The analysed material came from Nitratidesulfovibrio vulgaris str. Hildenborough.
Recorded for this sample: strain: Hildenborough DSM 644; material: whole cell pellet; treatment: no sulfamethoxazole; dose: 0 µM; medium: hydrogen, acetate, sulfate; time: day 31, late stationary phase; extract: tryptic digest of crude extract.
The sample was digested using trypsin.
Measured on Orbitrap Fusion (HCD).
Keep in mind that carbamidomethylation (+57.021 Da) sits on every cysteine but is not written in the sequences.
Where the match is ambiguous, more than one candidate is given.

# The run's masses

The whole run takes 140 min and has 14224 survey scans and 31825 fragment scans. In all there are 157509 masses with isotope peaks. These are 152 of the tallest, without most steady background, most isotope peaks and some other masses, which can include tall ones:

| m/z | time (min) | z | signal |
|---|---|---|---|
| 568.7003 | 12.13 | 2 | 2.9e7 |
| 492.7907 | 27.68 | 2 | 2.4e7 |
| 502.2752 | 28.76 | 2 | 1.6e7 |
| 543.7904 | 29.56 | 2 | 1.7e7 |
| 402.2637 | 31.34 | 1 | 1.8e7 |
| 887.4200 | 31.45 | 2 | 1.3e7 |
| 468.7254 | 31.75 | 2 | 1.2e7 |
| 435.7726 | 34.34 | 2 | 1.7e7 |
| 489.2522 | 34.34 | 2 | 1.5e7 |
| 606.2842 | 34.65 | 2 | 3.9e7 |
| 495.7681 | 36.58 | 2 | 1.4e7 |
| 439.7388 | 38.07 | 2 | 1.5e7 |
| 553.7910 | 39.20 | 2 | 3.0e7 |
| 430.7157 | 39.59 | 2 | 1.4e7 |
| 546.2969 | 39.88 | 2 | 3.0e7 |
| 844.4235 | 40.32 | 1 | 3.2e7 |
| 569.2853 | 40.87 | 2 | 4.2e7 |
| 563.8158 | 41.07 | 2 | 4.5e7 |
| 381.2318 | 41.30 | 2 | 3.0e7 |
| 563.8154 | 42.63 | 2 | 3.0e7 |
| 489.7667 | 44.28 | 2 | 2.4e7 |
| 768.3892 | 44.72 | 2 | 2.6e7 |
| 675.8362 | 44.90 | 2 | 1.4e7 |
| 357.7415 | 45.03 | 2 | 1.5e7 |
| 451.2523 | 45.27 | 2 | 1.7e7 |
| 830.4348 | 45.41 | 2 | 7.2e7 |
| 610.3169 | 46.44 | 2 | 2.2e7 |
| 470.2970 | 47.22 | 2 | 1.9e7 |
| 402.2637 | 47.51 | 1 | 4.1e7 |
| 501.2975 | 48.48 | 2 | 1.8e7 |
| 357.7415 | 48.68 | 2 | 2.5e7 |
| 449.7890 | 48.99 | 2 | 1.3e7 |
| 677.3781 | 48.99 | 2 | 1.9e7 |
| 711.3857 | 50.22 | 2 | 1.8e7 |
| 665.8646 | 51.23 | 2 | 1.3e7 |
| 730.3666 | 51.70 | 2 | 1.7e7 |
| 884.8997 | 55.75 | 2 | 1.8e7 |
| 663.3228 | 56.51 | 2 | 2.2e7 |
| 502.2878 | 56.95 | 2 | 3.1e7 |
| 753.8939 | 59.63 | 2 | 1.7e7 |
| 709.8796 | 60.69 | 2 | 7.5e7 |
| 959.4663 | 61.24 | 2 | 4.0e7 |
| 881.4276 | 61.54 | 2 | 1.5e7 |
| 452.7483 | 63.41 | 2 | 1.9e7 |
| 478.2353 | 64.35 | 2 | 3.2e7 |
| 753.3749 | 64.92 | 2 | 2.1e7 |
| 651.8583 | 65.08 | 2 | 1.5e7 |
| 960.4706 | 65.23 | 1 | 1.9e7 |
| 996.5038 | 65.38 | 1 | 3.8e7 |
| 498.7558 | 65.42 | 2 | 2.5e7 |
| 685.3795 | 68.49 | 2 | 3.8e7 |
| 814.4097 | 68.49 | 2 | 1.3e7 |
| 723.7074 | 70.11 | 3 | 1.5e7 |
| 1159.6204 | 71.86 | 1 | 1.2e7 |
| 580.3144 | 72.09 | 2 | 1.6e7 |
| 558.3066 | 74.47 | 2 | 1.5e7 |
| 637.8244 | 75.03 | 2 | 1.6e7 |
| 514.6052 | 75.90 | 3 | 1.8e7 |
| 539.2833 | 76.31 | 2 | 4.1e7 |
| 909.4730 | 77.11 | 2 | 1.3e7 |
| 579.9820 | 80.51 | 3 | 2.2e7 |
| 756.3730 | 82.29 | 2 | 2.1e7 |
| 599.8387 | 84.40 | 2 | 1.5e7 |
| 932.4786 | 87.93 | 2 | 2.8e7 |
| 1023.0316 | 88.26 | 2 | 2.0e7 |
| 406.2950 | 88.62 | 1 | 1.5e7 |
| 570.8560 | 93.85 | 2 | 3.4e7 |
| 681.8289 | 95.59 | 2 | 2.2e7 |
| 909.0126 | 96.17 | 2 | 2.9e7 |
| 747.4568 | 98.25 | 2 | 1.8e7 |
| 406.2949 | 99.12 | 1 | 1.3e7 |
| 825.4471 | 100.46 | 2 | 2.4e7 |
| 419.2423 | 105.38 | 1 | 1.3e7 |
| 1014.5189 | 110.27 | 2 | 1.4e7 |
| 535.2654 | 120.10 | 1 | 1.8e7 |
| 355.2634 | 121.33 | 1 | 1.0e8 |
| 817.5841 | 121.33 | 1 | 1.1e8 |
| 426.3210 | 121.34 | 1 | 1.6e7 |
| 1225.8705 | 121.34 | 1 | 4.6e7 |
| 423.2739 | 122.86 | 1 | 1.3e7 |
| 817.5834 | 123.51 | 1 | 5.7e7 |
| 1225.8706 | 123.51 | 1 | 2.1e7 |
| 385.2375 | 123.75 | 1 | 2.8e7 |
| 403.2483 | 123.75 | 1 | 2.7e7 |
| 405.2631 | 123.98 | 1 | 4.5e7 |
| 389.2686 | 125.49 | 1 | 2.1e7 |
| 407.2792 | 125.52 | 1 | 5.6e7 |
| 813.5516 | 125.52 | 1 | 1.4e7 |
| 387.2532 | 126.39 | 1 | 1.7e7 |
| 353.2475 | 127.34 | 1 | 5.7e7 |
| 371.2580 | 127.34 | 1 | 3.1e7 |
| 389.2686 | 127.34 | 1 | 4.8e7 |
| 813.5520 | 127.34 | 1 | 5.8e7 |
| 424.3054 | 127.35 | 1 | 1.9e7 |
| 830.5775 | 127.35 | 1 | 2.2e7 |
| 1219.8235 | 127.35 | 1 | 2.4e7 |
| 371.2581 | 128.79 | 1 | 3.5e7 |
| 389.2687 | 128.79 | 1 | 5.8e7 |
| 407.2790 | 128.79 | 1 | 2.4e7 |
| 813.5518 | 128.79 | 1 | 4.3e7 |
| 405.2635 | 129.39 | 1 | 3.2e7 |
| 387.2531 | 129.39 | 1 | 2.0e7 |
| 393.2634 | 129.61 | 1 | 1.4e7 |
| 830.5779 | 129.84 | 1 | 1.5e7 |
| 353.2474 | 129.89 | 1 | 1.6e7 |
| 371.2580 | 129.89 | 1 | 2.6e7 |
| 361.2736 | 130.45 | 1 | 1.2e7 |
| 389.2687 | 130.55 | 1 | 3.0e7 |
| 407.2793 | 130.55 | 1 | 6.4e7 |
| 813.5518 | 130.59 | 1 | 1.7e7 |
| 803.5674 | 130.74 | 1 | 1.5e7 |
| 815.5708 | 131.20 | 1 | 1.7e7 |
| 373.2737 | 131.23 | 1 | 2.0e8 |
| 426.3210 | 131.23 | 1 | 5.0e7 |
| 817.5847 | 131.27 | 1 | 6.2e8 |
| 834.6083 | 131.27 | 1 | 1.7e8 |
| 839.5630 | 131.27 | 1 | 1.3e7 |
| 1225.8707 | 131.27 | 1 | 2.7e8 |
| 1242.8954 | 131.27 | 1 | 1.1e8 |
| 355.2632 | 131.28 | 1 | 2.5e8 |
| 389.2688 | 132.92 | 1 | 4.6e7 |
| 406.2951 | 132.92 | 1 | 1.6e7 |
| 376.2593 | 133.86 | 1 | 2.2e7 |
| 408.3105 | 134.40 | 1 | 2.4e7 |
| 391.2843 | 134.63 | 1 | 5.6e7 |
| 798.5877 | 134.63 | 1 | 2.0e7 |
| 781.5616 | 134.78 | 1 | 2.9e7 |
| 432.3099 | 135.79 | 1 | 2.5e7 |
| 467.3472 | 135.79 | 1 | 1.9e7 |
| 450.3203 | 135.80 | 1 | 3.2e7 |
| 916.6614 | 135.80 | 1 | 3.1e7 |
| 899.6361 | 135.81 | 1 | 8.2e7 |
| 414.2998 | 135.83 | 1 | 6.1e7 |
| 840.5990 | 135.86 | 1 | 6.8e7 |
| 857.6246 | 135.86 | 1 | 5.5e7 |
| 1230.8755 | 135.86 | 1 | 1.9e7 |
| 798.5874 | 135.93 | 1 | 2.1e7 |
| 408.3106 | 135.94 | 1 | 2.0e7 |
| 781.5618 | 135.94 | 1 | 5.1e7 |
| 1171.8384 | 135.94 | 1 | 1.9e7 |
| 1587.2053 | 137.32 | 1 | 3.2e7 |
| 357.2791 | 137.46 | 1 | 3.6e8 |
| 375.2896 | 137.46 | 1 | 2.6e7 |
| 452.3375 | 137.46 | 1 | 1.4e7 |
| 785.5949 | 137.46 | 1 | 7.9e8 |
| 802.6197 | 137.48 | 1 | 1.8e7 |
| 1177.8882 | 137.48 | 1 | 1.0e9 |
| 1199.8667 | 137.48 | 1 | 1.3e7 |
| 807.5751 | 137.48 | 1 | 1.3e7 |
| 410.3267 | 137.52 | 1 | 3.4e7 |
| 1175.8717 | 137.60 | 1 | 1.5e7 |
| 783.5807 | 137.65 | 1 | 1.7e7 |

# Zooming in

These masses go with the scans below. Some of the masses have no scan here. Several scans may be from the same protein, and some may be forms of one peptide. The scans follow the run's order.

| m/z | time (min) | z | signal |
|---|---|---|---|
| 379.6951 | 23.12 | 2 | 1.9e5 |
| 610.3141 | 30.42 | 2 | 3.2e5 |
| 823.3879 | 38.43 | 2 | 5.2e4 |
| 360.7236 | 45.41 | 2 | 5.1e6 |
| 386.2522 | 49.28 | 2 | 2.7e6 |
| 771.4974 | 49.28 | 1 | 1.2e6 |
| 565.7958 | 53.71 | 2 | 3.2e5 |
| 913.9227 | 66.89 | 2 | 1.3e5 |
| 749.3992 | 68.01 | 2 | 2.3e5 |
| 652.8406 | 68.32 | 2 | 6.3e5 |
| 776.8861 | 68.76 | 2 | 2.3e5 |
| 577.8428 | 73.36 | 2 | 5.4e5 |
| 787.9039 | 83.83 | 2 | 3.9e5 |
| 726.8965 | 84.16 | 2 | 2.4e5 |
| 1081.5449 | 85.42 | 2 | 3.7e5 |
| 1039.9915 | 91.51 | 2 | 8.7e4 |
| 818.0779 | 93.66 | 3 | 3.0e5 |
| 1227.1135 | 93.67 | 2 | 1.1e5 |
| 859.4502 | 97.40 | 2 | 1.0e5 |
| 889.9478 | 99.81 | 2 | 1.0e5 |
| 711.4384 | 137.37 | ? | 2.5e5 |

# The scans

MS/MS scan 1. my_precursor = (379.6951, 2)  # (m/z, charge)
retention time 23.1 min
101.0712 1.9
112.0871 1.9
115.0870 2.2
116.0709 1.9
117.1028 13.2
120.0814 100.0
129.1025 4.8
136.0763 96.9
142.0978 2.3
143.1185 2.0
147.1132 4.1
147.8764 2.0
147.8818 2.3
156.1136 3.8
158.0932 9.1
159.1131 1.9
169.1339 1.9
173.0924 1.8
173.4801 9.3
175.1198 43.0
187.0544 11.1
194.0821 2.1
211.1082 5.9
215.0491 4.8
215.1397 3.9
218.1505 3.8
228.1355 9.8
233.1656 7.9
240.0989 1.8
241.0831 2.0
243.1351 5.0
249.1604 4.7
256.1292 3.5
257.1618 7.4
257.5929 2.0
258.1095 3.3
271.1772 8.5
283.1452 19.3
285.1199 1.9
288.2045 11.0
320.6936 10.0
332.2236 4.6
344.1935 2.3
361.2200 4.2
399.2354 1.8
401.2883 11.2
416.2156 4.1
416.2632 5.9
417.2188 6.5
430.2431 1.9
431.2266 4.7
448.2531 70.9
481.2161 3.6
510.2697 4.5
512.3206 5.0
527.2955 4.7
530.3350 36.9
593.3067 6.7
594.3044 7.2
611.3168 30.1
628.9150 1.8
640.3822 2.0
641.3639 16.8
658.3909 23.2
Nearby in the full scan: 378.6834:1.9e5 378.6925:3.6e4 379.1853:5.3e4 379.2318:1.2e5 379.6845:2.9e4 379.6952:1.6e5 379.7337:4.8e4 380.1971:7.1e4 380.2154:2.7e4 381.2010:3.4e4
Candidate: no confident match

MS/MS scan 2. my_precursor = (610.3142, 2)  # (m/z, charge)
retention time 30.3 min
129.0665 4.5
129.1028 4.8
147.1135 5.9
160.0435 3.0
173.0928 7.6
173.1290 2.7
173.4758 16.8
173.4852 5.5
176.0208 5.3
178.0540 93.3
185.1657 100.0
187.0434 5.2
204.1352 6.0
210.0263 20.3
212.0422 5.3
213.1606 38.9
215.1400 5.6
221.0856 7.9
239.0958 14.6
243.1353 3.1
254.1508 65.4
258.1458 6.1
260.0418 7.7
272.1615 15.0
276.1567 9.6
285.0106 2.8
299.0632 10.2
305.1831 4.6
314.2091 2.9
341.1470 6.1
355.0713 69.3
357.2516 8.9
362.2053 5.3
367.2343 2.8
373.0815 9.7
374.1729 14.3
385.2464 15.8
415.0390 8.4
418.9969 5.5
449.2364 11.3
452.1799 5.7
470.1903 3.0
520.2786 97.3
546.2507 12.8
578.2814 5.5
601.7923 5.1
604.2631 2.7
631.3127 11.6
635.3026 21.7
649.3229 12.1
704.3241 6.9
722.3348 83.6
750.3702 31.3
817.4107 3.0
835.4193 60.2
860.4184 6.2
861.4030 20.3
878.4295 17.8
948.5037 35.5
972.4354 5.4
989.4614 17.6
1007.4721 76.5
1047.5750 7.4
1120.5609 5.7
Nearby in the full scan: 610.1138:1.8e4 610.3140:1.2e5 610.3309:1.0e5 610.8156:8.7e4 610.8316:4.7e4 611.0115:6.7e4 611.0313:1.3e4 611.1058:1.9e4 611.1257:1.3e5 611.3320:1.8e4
Candidate: VIEQTEPFEK, high
Source protein: AMP-binding enzyme family protein (DVU_3119, Q726I8)
Peak labels: 129.1028: y1-H2O, 147.1135: y1, 185.1657: a2, 213.1606: b2, 258.1458: y2-H2O, 276.1567: y2, 314.2091: a3, 374.1729: internal EPF, 520.2786: y4, 631.3127: y5-H2O, 649.3229: y5, 750.3702: y6, 860.4184: y7-H2O, 861.4030: y7-NH3, 878.4295: y7, 989.4614: y8-H2O, 1007.4721: y8, 1120.5609: y9

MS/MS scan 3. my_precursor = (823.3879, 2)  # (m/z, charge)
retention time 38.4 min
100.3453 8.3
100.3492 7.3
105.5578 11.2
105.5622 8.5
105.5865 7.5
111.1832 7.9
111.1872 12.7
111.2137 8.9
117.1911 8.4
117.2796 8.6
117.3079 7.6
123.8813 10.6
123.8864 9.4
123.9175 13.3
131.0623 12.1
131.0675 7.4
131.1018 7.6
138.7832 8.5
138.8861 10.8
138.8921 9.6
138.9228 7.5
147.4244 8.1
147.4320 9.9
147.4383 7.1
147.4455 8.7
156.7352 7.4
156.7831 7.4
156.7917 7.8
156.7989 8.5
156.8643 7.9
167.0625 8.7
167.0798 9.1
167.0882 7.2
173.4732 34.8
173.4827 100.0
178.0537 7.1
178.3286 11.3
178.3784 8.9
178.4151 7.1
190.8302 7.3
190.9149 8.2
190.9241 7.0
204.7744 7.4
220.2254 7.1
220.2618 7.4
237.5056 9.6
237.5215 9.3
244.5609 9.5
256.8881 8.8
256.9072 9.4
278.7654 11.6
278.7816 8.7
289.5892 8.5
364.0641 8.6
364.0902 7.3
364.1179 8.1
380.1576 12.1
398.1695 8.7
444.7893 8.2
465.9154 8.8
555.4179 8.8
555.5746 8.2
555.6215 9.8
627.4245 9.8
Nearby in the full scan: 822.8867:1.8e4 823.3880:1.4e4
Candidate: none found

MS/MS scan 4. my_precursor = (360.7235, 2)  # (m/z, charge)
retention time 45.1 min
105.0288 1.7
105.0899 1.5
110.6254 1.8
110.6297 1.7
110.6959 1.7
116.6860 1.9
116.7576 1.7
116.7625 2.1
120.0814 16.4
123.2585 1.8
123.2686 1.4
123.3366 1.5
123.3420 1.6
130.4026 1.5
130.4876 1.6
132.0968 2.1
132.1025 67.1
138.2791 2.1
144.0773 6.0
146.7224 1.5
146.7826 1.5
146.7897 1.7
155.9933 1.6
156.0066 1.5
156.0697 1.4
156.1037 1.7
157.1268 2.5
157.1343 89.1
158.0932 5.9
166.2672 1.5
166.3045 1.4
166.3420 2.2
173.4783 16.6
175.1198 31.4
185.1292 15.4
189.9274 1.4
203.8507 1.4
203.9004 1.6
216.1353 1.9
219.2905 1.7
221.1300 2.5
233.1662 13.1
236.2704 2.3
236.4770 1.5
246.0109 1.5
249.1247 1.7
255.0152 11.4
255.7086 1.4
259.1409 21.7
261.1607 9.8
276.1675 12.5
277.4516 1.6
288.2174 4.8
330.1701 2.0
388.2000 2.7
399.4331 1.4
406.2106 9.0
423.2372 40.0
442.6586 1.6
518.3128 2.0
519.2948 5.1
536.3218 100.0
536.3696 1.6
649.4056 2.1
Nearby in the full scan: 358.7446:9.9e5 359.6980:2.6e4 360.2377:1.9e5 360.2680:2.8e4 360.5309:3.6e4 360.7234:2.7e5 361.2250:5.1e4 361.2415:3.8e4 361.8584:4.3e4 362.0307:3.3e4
Candidate: no peptide assigned

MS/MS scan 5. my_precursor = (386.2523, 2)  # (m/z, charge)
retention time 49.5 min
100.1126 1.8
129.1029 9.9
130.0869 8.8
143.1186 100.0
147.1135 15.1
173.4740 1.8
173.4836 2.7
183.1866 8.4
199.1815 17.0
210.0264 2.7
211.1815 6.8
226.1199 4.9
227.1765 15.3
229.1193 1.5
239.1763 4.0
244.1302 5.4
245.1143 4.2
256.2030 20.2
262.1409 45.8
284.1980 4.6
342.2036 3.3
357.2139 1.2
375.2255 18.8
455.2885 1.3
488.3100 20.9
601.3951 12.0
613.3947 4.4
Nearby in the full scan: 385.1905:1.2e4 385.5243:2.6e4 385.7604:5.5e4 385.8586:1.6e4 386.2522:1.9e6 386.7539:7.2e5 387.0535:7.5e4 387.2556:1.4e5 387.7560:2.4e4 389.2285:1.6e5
Candidate: ALVLIDK, high
Source protein: AhpC/TSA family protein (DVU_3077, Q726M9)
Peak labels: 129.1029: y1-H2O, 130.0869: y1-NH3, 147.1135: y1, 199.1815: internal LI-CO, 227.1765: internal LI, 229.1193: internal ID, 244.1302: y2-H2O, 245.1143: y2-NH3, 256.2030: a3, 262.1409: y2, 284.1980: b3, 342.2036: internal LID, 357.2139: y3-H2O, 375.2255: y3, 488.3100: y4

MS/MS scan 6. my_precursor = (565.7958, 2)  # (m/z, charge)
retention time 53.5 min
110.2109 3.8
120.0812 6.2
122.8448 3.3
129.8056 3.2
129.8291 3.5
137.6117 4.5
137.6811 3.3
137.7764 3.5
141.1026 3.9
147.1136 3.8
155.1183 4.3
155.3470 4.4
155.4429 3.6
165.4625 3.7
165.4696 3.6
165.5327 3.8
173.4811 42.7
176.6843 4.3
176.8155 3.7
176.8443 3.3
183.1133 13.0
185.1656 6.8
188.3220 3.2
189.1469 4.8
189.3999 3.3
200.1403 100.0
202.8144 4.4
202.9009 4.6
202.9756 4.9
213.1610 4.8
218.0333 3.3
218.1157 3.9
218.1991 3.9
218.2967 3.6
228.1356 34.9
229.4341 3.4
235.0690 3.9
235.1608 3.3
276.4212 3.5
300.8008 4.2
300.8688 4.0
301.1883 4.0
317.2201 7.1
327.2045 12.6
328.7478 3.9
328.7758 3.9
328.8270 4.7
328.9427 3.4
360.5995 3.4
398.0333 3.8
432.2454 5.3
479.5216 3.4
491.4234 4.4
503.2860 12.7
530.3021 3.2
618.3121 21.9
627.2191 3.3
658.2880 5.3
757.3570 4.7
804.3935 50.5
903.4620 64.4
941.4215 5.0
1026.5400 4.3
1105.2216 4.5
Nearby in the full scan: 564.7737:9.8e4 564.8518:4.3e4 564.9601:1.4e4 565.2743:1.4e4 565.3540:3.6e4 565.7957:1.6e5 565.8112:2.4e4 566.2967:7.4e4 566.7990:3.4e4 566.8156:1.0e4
Candidate: NIVWDADAVK, high
Source protein: AMP-binding enzyme family protein (DVU_3119, Q726I8)
Peak labels: 147.1136: y1, 185.1656: internal IV-CO, 200.1403: a2, 213.1610: internal IV, 228.1356: b2, 317.2201: y3, 327.2045: b3, 432.2454: y4, 503.2860: y5, 618.3121: y6, 804.3935: y7, 903.4620: y8

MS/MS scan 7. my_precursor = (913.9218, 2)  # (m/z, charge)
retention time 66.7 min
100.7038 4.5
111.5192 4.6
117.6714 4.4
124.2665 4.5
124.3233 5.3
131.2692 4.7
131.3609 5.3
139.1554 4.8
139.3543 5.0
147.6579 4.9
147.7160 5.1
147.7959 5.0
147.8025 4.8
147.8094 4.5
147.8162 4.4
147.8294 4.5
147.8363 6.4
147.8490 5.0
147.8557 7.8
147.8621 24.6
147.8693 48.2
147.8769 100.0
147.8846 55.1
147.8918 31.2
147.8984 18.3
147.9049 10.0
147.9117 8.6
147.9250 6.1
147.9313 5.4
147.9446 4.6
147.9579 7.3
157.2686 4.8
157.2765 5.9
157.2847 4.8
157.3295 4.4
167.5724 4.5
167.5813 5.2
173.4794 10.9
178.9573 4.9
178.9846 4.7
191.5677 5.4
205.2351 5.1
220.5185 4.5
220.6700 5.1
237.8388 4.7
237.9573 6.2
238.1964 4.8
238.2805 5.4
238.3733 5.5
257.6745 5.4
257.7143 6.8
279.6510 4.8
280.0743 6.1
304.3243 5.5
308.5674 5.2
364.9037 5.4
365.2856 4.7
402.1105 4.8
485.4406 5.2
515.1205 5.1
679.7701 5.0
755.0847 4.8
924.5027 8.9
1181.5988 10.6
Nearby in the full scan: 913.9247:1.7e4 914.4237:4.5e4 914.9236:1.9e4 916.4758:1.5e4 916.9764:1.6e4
Candidate: EVCEGAAADGPVSFVYR, low
Source protein: Epoxyqueuosine reductase QueH (queH, Q726Q0), if the peptide is right
Peak labels: 924.5027: y8, 1181.5988: y11

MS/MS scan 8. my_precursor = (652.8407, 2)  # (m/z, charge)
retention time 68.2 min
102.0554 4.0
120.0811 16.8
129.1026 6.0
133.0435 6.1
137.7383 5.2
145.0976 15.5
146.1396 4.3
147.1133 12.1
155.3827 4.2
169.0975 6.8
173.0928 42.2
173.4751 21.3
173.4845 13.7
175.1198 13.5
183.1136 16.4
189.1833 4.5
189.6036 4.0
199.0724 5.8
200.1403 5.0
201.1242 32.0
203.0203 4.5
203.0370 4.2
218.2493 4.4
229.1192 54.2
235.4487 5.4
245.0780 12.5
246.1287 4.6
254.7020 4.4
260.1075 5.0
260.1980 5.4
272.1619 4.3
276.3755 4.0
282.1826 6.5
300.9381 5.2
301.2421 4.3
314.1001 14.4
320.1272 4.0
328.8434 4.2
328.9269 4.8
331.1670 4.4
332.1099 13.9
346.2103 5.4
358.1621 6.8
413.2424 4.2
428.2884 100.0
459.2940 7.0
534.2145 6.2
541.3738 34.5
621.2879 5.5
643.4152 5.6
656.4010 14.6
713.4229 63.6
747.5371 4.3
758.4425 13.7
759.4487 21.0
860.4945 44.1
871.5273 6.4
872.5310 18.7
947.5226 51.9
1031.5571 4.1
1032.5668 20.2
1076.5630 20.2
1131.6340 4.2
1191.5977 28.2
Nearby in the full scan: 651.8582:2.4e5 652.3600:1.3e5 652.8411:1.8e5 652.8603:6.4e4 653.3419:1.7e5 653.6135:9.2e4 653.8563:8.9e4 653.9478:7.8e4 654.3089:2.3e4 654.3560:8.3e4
Candidate: LDESFGDLPALK, high
Source protein: AMP-binding enzyme family protein (DVU_3119, Q726I8)
Peak labels: 102.0554: immonium E, 120.0811: immonium F, 129.1026: y1-H2O, 147.1133: y1, 169.0975: internal PA, 201.1242: a2, 229.1192: b2, 245.0780: internal DE, 260.1980: y2, 282.1826: internal LPA, 314.1001: internal DES-H2O, 320.1272: internal FGD, 332.1099: internal DES, 358.1621: b3, 428.2884: y4, 541.3738: y5, 656.4010: y6, 713.4229: y7, 860.4945: y8, 947.5226: y9, 1076.5630: y10, 1191.5977: y11
Probably mixed in: TAVCIDAILAQK (2+, m/z 651.86): 173.0928: b2, 272.1619: b3, 346.2103: y3, 459.2940: y4, 643.4152: y6, 758.4425: y7, 871.5273: y8, 1031.5571: y9

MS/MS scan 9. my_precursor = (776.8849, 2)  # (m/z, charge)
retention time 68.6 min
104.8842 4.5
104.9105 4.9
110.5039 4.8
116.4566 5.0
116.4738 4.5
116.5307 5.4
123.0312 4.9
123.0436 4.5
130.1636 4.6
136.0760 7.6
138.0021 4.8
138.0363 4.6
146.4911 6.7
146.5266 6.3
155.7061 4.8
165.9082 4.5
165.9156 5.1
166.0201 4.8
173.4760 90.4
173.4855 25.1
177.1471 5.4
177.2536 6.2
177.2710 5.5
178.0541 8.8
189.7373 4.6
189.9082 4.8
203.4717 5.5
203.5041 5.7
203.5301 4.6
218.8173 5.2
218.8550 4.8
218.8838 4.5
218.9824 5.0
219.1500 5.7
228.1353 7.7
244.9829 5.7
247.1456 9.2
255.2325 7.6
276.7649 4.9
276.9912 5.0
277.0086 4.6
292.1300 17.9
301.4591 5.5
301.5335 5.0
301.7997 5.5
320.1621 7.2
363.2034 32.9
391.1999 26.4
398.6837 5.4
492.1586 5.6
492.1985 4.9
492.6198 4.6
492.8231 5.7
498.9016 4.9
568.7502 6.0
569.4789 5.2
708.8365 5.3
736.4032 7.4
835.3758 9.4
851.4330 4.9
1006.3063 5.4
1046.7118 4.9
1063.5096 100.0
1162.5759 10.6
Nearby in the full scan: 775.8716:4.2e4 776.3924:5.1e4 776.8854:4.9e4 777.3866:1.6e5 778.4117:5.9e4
Candidate: VAGYVPDDVADLYR, fairly high
Source protein: AB hydrolase-1 domain-containing protein (DVU_3157, Q726F1)
Peak labels: 136.0760: immonium Y, 228.1353: b3, 292.1300: internal AGY, 320.1621: internal GYV, 363.2034: a4, 391.1999: b4, 736.4032: y6, 851.4330: y7, 1063.5096: y9, 1162.5759: y10

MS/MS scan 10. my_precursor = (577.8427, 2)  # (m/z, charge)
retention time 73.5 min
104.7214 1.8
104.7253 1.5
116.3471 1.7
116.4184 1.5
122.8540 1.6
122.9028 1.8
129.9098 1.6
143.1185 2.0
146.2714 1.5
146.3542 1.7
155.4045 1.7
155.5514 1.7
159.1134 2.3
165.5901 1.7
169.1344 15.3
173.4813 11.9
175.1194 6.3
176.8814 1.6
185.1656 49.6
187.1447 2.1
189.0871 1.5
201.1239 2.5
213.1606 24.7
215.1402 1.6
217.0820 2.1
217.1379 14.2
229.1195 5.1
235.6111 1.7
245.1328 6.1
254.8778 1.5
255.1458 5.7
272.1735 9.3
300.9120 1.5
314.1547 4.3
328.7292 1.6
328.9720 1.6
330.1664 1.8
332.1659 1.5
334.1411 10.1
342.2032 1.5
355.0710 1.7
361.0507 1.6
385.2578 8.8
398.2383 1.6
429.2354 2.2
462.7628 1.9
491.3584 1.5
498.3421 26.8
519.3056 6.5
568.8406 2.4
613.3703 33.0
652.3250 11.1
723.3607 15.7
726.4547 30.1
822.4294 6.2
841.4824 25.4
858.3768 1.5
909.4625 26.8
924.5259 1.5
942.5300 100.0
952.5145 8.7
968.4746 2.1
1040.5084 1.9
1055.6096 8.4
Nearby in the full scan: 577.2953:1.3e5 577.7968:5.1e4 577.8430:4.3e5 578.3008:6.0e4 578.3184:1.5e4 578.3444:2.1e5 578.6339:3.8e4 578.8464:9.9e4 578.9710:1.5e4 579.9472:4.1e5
Candidate: VLTDIDLLPR, high
Source protein: Heterodisulfide reductase, C subunit (hdrC, Q729E7)
Peak labels: 175.1194: y1, 185.1656: a2, 187.1447: internal LT-CO, 189.0871: internal TD-CO, 201.1239: internal DI-CO, 213.1606: b2, 215.1402: internal LT, 217.0820: internal TD, 229.1195: internal DI, 255.1458: y2-NH3, 272.1735: y2, 330.1664: internal LTD, 342.2032: internal IDL, 385.2578: y3, 429.2354: b4, 462.7628: y8-H2O++, 498.3421: y4, 519.3056: y9-H2O++, 568.8406: parent-H2O++, 613.3703: y5, 726.4547: y6, 841.4824: y7, 924.5259: y8-H2O, 942.5300: y8, 1055.6096: y9
Probably mixed in: LMSVAGAYWR (2+, m/z 577.30): 245.1328: b2, 332.1659: b3, 652.3250: y5, 723.3607: y6, 822.4294: y7, 909.4625: y8, 1040.5084: y9

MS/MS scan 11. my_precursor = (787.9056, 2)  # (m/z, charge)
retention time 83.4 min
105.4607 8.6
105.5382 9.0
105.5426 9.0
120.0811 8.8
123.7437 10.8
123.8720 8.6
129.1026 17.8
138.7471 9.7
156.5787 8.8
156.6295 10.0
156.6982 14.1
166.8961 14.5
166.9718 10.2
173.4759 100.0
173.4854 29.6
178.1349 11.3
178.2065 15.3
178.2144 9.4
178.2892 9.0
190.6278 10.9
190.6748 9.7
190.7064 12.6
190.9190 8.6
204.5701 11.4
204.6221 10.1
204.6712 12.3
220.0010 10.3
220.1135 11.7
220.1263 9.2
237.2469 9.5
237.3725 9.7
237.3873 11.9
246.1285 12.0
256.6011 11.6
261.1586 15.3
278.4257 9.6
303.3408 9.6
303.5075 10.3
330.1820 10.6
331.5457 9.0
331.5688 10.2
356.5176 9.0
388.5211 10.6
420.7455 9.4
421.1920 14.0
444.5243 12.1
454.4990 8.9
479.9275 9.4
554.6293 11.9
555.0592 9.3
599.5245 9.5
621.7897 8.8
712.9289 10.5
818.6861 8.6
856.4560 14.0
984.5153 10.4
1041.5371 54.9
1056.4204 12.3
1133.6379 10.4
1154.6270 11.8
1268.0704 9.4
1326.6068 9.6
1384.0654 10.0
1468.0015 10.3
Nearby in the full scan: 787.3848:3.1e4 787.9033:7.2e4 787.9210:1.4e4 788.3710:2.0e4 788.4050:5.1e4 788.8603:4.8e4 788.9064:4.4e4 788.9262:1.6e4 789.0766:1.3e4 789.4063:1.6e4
Candidate: IFCIGGAGIAPDVER, fairly high
Source protein: AMP-binding enzyme family protein (DVU_3119, Q726I8)
Peak labels: 120.0811: immonium F, 261.1586: b2, 421.1920: b3, 856.4560: y8, 984.5153: y10, 1041.5371: y11, 1154.6270: y12

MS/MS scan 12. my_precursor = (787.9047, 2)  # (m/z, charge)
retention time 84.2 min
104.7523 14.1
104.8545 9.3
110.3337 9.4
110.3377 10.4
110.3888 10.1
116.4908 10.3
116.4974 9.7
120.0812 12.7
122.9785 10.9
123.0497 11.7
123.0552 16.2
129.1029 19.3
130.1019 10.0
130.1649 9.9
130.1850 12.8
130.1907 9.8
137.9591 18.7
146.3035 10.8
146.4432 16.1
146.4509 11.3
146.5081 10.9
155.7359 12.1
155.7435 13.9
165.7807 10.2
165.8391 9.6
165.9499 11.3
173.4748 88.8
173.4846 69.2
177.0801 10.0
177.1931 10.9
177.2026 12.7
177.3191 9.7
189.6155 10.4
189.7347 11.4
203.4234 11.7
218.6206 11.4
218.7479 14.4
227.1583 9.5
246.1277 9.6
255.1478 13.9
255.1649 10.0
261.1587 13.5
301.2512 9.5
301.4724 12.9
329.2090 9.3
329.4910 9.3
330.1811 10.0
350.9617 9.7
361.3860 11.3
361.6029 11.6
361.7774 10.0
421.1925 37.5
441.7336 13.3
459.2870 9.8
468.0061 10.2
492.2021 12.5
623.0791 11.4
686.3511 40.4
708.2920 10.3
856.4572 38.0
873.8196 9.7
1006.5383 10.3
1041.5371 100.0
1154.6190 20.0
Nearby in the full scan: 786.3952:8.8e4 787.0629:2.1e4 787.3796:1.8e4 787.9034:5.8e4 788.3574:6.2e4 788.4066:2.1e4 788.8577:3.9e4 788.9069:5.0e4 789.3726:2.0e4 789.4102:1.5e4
Same precursor as scan 11. Shared peaks include scan 11's b2, b3, y8, y11 and y12.
Candidate: IFCIGGAGIAPDVER, fairly high
Source protein: AMP-binding enzyme family protein (DVU_3119, Q726I8)
Peak labels: 120.0812: immonium F, 261.1587: b2, 421.1925: b3, 686.3511: y6, 856.4572: y8, 1041.5371: y11, 1154.6190: y12

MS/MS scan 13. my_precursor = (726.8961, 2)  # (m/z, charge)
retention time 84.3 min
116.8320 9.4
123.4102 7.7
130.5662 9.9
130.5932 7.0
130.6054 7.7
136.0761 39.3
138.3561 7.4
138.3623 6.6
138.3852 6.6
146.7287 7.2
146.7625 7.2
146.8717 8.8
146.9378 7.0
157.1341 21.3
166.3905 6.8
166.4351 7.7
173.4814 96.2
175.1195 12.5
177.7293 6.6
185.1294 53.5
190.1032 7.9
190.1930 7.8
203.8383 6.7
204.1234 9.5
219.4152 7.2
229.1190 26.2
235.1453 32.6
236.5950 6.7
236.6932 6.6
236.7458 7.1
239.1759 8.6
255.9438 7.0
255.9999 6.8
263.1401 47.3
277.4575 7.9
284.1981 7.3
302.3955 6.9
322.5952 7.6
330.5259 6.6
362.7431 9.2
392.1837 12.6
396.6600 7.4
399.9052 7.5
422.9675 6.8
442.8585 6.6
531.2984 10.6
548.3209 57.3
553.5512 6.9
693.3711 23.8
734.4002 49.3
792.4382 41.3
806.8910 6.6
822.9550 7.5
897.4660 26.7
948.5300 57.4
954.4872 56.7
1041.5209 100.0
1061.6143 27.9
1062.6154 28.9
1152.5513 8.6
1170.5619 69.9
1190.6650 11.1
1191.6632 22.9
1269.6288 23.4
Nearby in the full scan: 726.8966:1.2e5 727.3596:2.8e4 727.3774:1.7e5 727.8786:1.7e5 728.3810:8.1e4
Candidate: VYELGVVANYVAR, high
Source protein: Heterodisulfide reductase, C subunit (hdrC, Q729E7)
Peak labels: 136.0761: immonium Y, 175.1195: y1, 235.1453: a2, 263.1401: b2, 392.1837: b3, 693.3711: y6, 792.4382: y7, 948.5300: y9, 1061.6143: y10, 1062.6154: y10 isotope, 1190.6650: y11
Probably mixed in: LAVESGYWPLYR (2+, m/z 727.38): 185.1294: b2, 284.1981: b3, 548.3209: y4, 734.4002: y5, 897.4660: y6, 954.4872: y7, 1041.5209: y8, 1170.5619: y9, 1269.6288: y10

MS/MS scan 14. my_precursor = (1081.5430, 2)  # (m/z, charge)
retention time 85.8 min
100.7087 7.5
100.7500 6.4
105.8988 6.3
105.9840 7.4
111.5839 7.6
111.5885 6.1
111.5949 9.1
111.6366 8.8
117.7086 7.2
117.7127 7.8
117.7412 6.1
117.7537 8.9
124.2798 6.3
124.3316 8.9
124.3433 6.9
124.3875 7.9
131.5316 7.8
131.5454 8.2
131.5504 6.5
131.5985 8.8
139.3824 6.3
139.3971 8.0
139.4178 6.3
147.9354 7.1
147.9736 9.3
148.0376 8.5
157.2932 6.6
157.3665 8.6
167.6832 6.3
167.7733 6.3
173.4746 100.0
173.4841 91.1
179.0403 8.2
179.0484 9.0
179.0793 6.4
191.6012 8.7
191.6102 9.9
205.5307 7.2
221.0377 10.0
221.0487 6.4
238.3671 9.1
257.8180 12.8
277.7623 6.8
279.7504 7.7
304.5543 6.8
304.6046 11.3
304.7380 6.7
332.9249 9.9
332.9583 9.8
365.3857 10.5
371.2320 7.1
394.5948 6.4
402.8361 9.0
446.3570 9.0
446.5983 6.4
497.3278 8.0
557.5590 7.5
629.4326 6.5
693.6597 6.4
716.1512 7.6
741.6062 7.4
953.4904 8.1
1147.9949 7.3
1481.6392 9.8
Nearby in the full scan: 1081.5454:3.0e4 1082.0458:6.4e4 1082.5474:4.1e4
Candidate: not identified

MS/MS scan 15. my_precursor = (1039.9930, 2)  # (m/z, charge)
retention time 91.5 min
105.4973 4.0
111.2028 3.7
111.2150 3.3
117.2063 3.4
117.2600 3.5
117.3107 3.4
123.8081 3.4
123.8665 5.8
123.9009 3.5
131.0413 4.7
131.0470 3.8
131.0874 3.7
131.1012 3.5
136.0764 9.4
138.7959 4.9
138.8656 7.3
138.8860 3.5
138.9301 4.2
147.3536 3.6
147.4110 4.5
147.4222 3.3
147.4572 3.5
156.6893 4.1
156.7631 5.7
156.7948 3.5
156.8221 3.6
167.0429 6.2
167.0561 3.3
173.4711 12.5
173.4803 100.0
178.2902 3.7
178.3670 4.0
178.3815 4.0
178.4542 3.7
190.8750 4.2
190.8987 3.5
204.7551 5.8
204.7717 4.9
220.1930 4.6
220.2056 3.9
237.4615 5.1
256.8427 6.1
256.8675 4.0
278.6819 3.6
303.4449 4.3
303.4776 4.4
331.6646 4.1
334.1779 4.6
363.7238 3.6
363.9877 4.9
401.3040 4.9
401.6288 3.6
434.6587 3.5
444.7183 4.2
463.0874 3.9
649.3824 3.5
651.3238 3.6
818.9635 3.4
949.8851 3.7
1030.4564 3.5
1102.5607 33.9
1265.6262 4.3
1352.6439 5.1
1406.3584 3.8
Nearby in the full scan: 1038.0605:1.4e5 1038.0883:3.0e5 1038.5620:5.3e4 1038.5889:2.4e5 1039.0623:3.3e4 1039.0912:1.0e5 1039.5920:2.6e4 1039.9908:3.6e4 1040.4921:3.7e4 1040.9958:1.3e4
Candidate: AVYYTESYPDSLAEAMLR, low
Source protein: Cytidine/deoxycytidylate deaminase family protein (DVU_1202, Q72CT1), if the peptide is right
Peak labels: 136.0764: immonium Y, 334.1779: b3, 1102.5607: y10, 1265.6262: y11, 1352.6439: y12

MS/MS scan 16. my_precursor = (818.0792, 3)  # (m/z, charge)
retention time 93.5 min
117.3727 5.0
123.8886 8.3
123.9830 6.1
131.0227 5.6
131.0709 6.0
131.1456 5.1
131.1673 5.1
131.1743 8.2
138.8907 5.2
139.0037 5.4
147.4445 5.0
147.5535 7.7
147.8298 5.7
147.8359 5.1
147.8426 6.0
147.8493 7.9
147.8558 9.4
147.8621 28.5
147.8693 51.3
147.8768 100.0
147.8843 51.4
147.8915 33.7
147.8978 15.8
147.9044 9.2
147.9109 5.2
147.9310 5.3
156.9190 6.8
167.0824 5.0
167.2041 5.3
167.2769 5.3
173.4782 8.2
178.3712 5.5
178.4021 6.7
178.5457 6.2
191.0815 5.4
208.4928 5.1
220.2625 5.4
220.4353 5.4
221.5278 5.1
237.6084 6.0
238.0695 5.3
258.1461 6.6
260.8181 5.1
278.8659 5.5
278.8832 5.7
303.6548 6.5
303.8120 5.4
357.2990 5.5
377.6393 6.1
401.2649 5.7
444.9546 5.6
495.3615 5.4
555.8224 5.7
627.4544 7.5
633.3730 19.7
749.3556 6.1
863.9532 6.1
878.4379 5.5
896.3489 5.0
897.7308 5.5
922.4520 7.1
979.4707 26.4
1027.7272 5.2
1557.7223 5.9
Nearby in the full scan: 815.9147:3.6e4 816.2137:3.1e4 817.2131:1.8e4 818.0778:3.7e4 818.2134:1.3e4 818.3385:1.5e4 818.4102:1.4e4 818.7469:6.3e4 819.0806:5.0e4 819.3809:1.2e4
Candidate: SAVLYADQPSLSQLGCEPLTFR, low
Source protein: AMP-binding enzyme family protein (DVU_3119, Q726I8), if the peptide is right
Peak labels: 258.1461: b3, 633.3730: y5, 922.4520: y7, 979.4707: y8

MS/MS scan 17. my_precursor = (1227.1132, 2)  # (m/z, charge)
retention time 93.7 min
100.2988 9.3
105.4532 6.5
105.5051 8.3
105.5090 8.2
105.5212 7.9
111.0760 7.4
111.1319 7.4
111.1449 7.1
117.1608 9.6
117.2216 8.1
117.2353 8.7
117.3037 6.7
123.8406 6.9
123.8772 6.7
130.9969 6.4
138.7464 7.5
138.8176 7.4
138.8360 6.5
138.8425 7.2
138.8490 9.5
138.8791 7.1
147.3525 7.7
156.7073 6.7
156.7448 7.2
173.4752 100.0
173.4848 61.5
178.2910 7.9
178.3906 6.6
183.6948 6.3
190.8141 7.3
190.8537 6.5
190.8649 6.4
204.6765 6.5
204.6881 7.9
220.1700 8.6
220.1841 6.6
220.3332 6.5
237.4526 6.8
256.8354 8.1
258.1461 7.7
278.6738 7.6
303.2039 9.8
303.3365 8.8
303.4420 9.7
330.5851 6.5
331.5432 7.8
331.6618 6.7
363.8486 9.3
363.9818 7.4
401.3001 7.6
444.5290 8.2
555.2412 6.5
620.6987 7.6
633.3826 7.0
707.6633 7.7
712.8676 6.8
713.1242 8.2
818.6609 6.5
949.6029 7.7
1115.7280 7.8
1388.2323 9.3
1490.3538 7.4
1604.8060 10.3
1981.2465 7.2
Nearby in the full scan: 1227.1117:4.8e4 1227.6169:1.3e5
Candidate: SAVLYADQPSLSQLGCEPLTFR at M+1, low
Source protein: AMP-binding enzyme family protein (DVU_3119, Q726I8), if the peptide is right
Peak labels: 258.1461: b3, 633.3826: y5, 1604.8060: y14

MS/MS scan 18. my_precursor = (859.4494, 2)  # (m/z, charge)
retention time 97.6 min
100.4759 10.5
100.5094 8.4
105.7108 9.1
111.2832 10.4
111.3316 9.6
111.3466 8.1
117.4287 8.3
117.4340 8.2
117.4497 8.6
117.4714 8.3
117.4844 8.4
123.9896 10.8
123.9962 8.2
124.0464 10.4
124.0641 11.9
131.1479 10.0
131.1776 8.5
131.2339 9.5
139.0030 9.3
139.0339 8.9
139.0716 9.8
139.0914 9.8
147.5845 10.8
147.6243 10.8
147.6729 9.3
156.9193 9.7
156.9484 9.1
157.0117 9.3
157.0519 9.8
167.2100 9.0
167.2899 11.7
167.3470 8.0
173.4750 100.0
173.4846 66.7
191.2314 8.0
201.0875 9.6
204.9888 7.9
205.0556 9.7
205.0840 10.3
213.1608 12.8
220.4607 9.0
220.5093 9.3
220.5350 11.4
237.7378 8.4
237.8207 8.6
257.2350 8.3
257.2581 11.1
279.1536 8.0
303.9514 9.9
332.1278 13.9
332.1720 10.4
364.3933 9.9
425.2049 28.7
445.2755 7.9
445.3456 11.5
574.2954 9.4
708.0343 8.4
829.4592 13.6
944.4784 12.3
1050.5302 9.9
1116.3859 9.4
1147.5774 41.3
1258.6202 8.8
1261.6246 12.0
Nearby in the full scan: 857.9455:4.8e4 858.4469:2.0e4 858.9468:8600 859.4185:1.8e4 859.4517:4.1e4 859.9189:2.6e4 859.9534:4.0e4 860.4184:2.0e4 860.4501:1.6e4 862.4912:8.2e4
Candidate: VLMINPPASLFDSASR, medium
Source protein: AB hydrolase-1 domain-containing protein (DVU_3157, Q726F1), if the peptide is right
Peak labels: 213.1608: b2, 574.2954: y11++, 1050.5302: y10, 1147.5774: y11, 1261.6246: y12

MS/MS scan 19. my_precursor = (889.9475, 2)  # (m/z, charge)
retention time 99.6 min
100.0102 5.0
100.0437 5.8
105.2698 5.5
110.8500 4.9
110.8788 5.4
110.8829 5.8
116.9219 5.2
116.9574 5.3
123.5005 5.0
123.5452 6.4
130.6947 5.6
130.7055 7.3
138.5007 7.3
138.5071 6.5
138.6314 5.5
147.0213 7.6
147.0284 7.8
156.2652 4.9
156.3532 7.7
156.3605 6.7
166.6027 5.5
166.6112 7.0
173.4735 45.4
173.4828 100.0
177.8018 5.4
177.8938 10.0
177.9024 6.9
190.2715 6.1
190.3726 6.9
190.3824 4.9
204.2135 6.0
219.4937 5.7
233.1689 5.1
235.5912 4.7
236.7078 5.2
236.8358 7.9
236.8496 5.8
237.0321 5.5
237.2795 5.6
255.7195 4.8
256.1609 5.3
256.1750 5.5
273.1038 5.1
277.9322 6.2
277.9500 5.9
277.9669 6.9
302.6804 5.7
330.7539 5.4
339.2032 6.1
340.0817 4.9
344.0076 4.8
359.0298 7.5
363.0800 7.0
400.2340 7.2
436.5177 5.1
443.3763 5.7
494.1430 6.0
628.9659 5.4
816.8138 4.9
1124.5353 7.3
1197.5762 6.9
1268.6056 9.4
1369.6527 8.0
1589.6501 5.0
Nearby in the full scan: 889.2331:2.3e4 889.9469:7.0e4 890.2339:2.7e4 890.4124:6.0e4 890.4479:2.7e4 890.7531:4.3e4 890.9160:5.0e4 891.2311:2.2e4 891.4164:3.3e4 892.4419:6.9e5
Candidate: APQITASAFTPEGWFR, low
Source protein: AMP-binding enzyme family protein (DVU_3119, Q726I8), if the peptide is right
Peak labels: 1197.5762: y10, 1268.6056: y11, 1369.6527: y12

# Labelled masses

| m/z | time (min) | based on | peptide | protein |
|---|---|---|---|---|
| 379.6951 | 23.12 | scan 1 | not assigned | - |
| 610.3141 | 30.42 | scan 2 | VIEQTEPFEK | AMP-binding enzyme family protein (Q726I8) |
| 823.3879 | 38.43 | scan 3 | not assigned | - |
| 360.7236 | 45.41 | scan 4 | not assigned | - |
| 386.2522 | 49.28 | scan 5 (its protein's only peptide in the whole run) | ALVLIDK | AhpC/TSA family protein (Q726M9) (rests on one peptide) |
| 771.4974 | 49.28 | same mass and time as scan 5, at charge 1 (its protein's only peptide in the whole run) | ALVLIDK | AhpC/TSA family protein (Q726M9) (rests on one peptide) |
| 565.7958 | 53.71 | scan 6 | NIVWDADAVK | AMP-binding enzyme family protein (Q726I8) |
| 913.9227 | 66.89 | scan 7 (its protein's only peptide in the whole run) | EVCEGAAADGPVSFVYR (uncertain) | queH, if the peptide is right (rests on one peptide) |
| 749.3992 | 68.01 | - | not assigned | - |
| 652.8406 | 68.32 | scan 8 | LDESFGDLPALK | AMP-binding enzyme family protein (Q726I8) |
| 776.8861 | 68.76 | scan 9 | VAGYVPDDVADLYR | AB hydrolase-1 domain-containing protein (Q726F1) |
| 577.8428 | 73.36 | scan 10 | VLTDIDLLPR | hdrC |
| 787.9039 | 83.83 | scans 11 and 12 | IFCIGGAGIAPDVER | AMP-binding enzyme family protein (Q726I8) |
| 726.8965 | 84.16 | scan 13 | VYELGVVANYVAR | hdrC |
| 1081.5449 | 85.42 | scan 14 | not assigned | - |
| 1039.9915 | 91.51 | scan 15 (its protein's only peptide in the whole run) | AVYYTESYPDSLAEAMLR (uncertain) | Cytidine/deoxycytidylate deaminase family protein (Q72CT1), if the peptide is right (rests on one peptide) |
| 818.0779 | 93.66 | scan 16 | SAVLYADQPSLSQLGCEPLTFR (uncertain) | AMP-binding enzyme family protein (Q726I8), if the peptide is right |
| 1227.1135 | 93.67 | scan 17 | SAVLYADQPSLSQLGCEPLTFR at M+1 (uncertain) | AMP-binding enzyme family protein (Q726I8), if the peptide is right |
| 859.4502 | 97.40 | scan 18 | VLMINPPASLFDSASR (uncertain) | AB hydrolase-1 domain-containing protein (Q726F1), if the peptide is right |
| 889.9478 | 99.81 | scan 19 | APQITASAFTPEGWFR (uncertain) | AMP-binding enzyme family protein (Q726I8), if the peptide is right |
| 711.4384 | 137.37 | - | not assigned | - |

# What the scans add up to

- Scans 2, 6, 8, 11 and 12: 4 peptides of AMP-binding enzyme family protein (DVU_3119, Q726I8). These scans cover residues 205-214, 331-345, 501-512 and 541-550 of its 564 residues. Scans 16, 17 and 19 may belong here too.
- Scans 10 and 13: 2 peptides of Heterodisulfide reductase, C subunit (hdrC, Q729E7). These scans cover residues 128-140 and 144-153 of its 186 residues.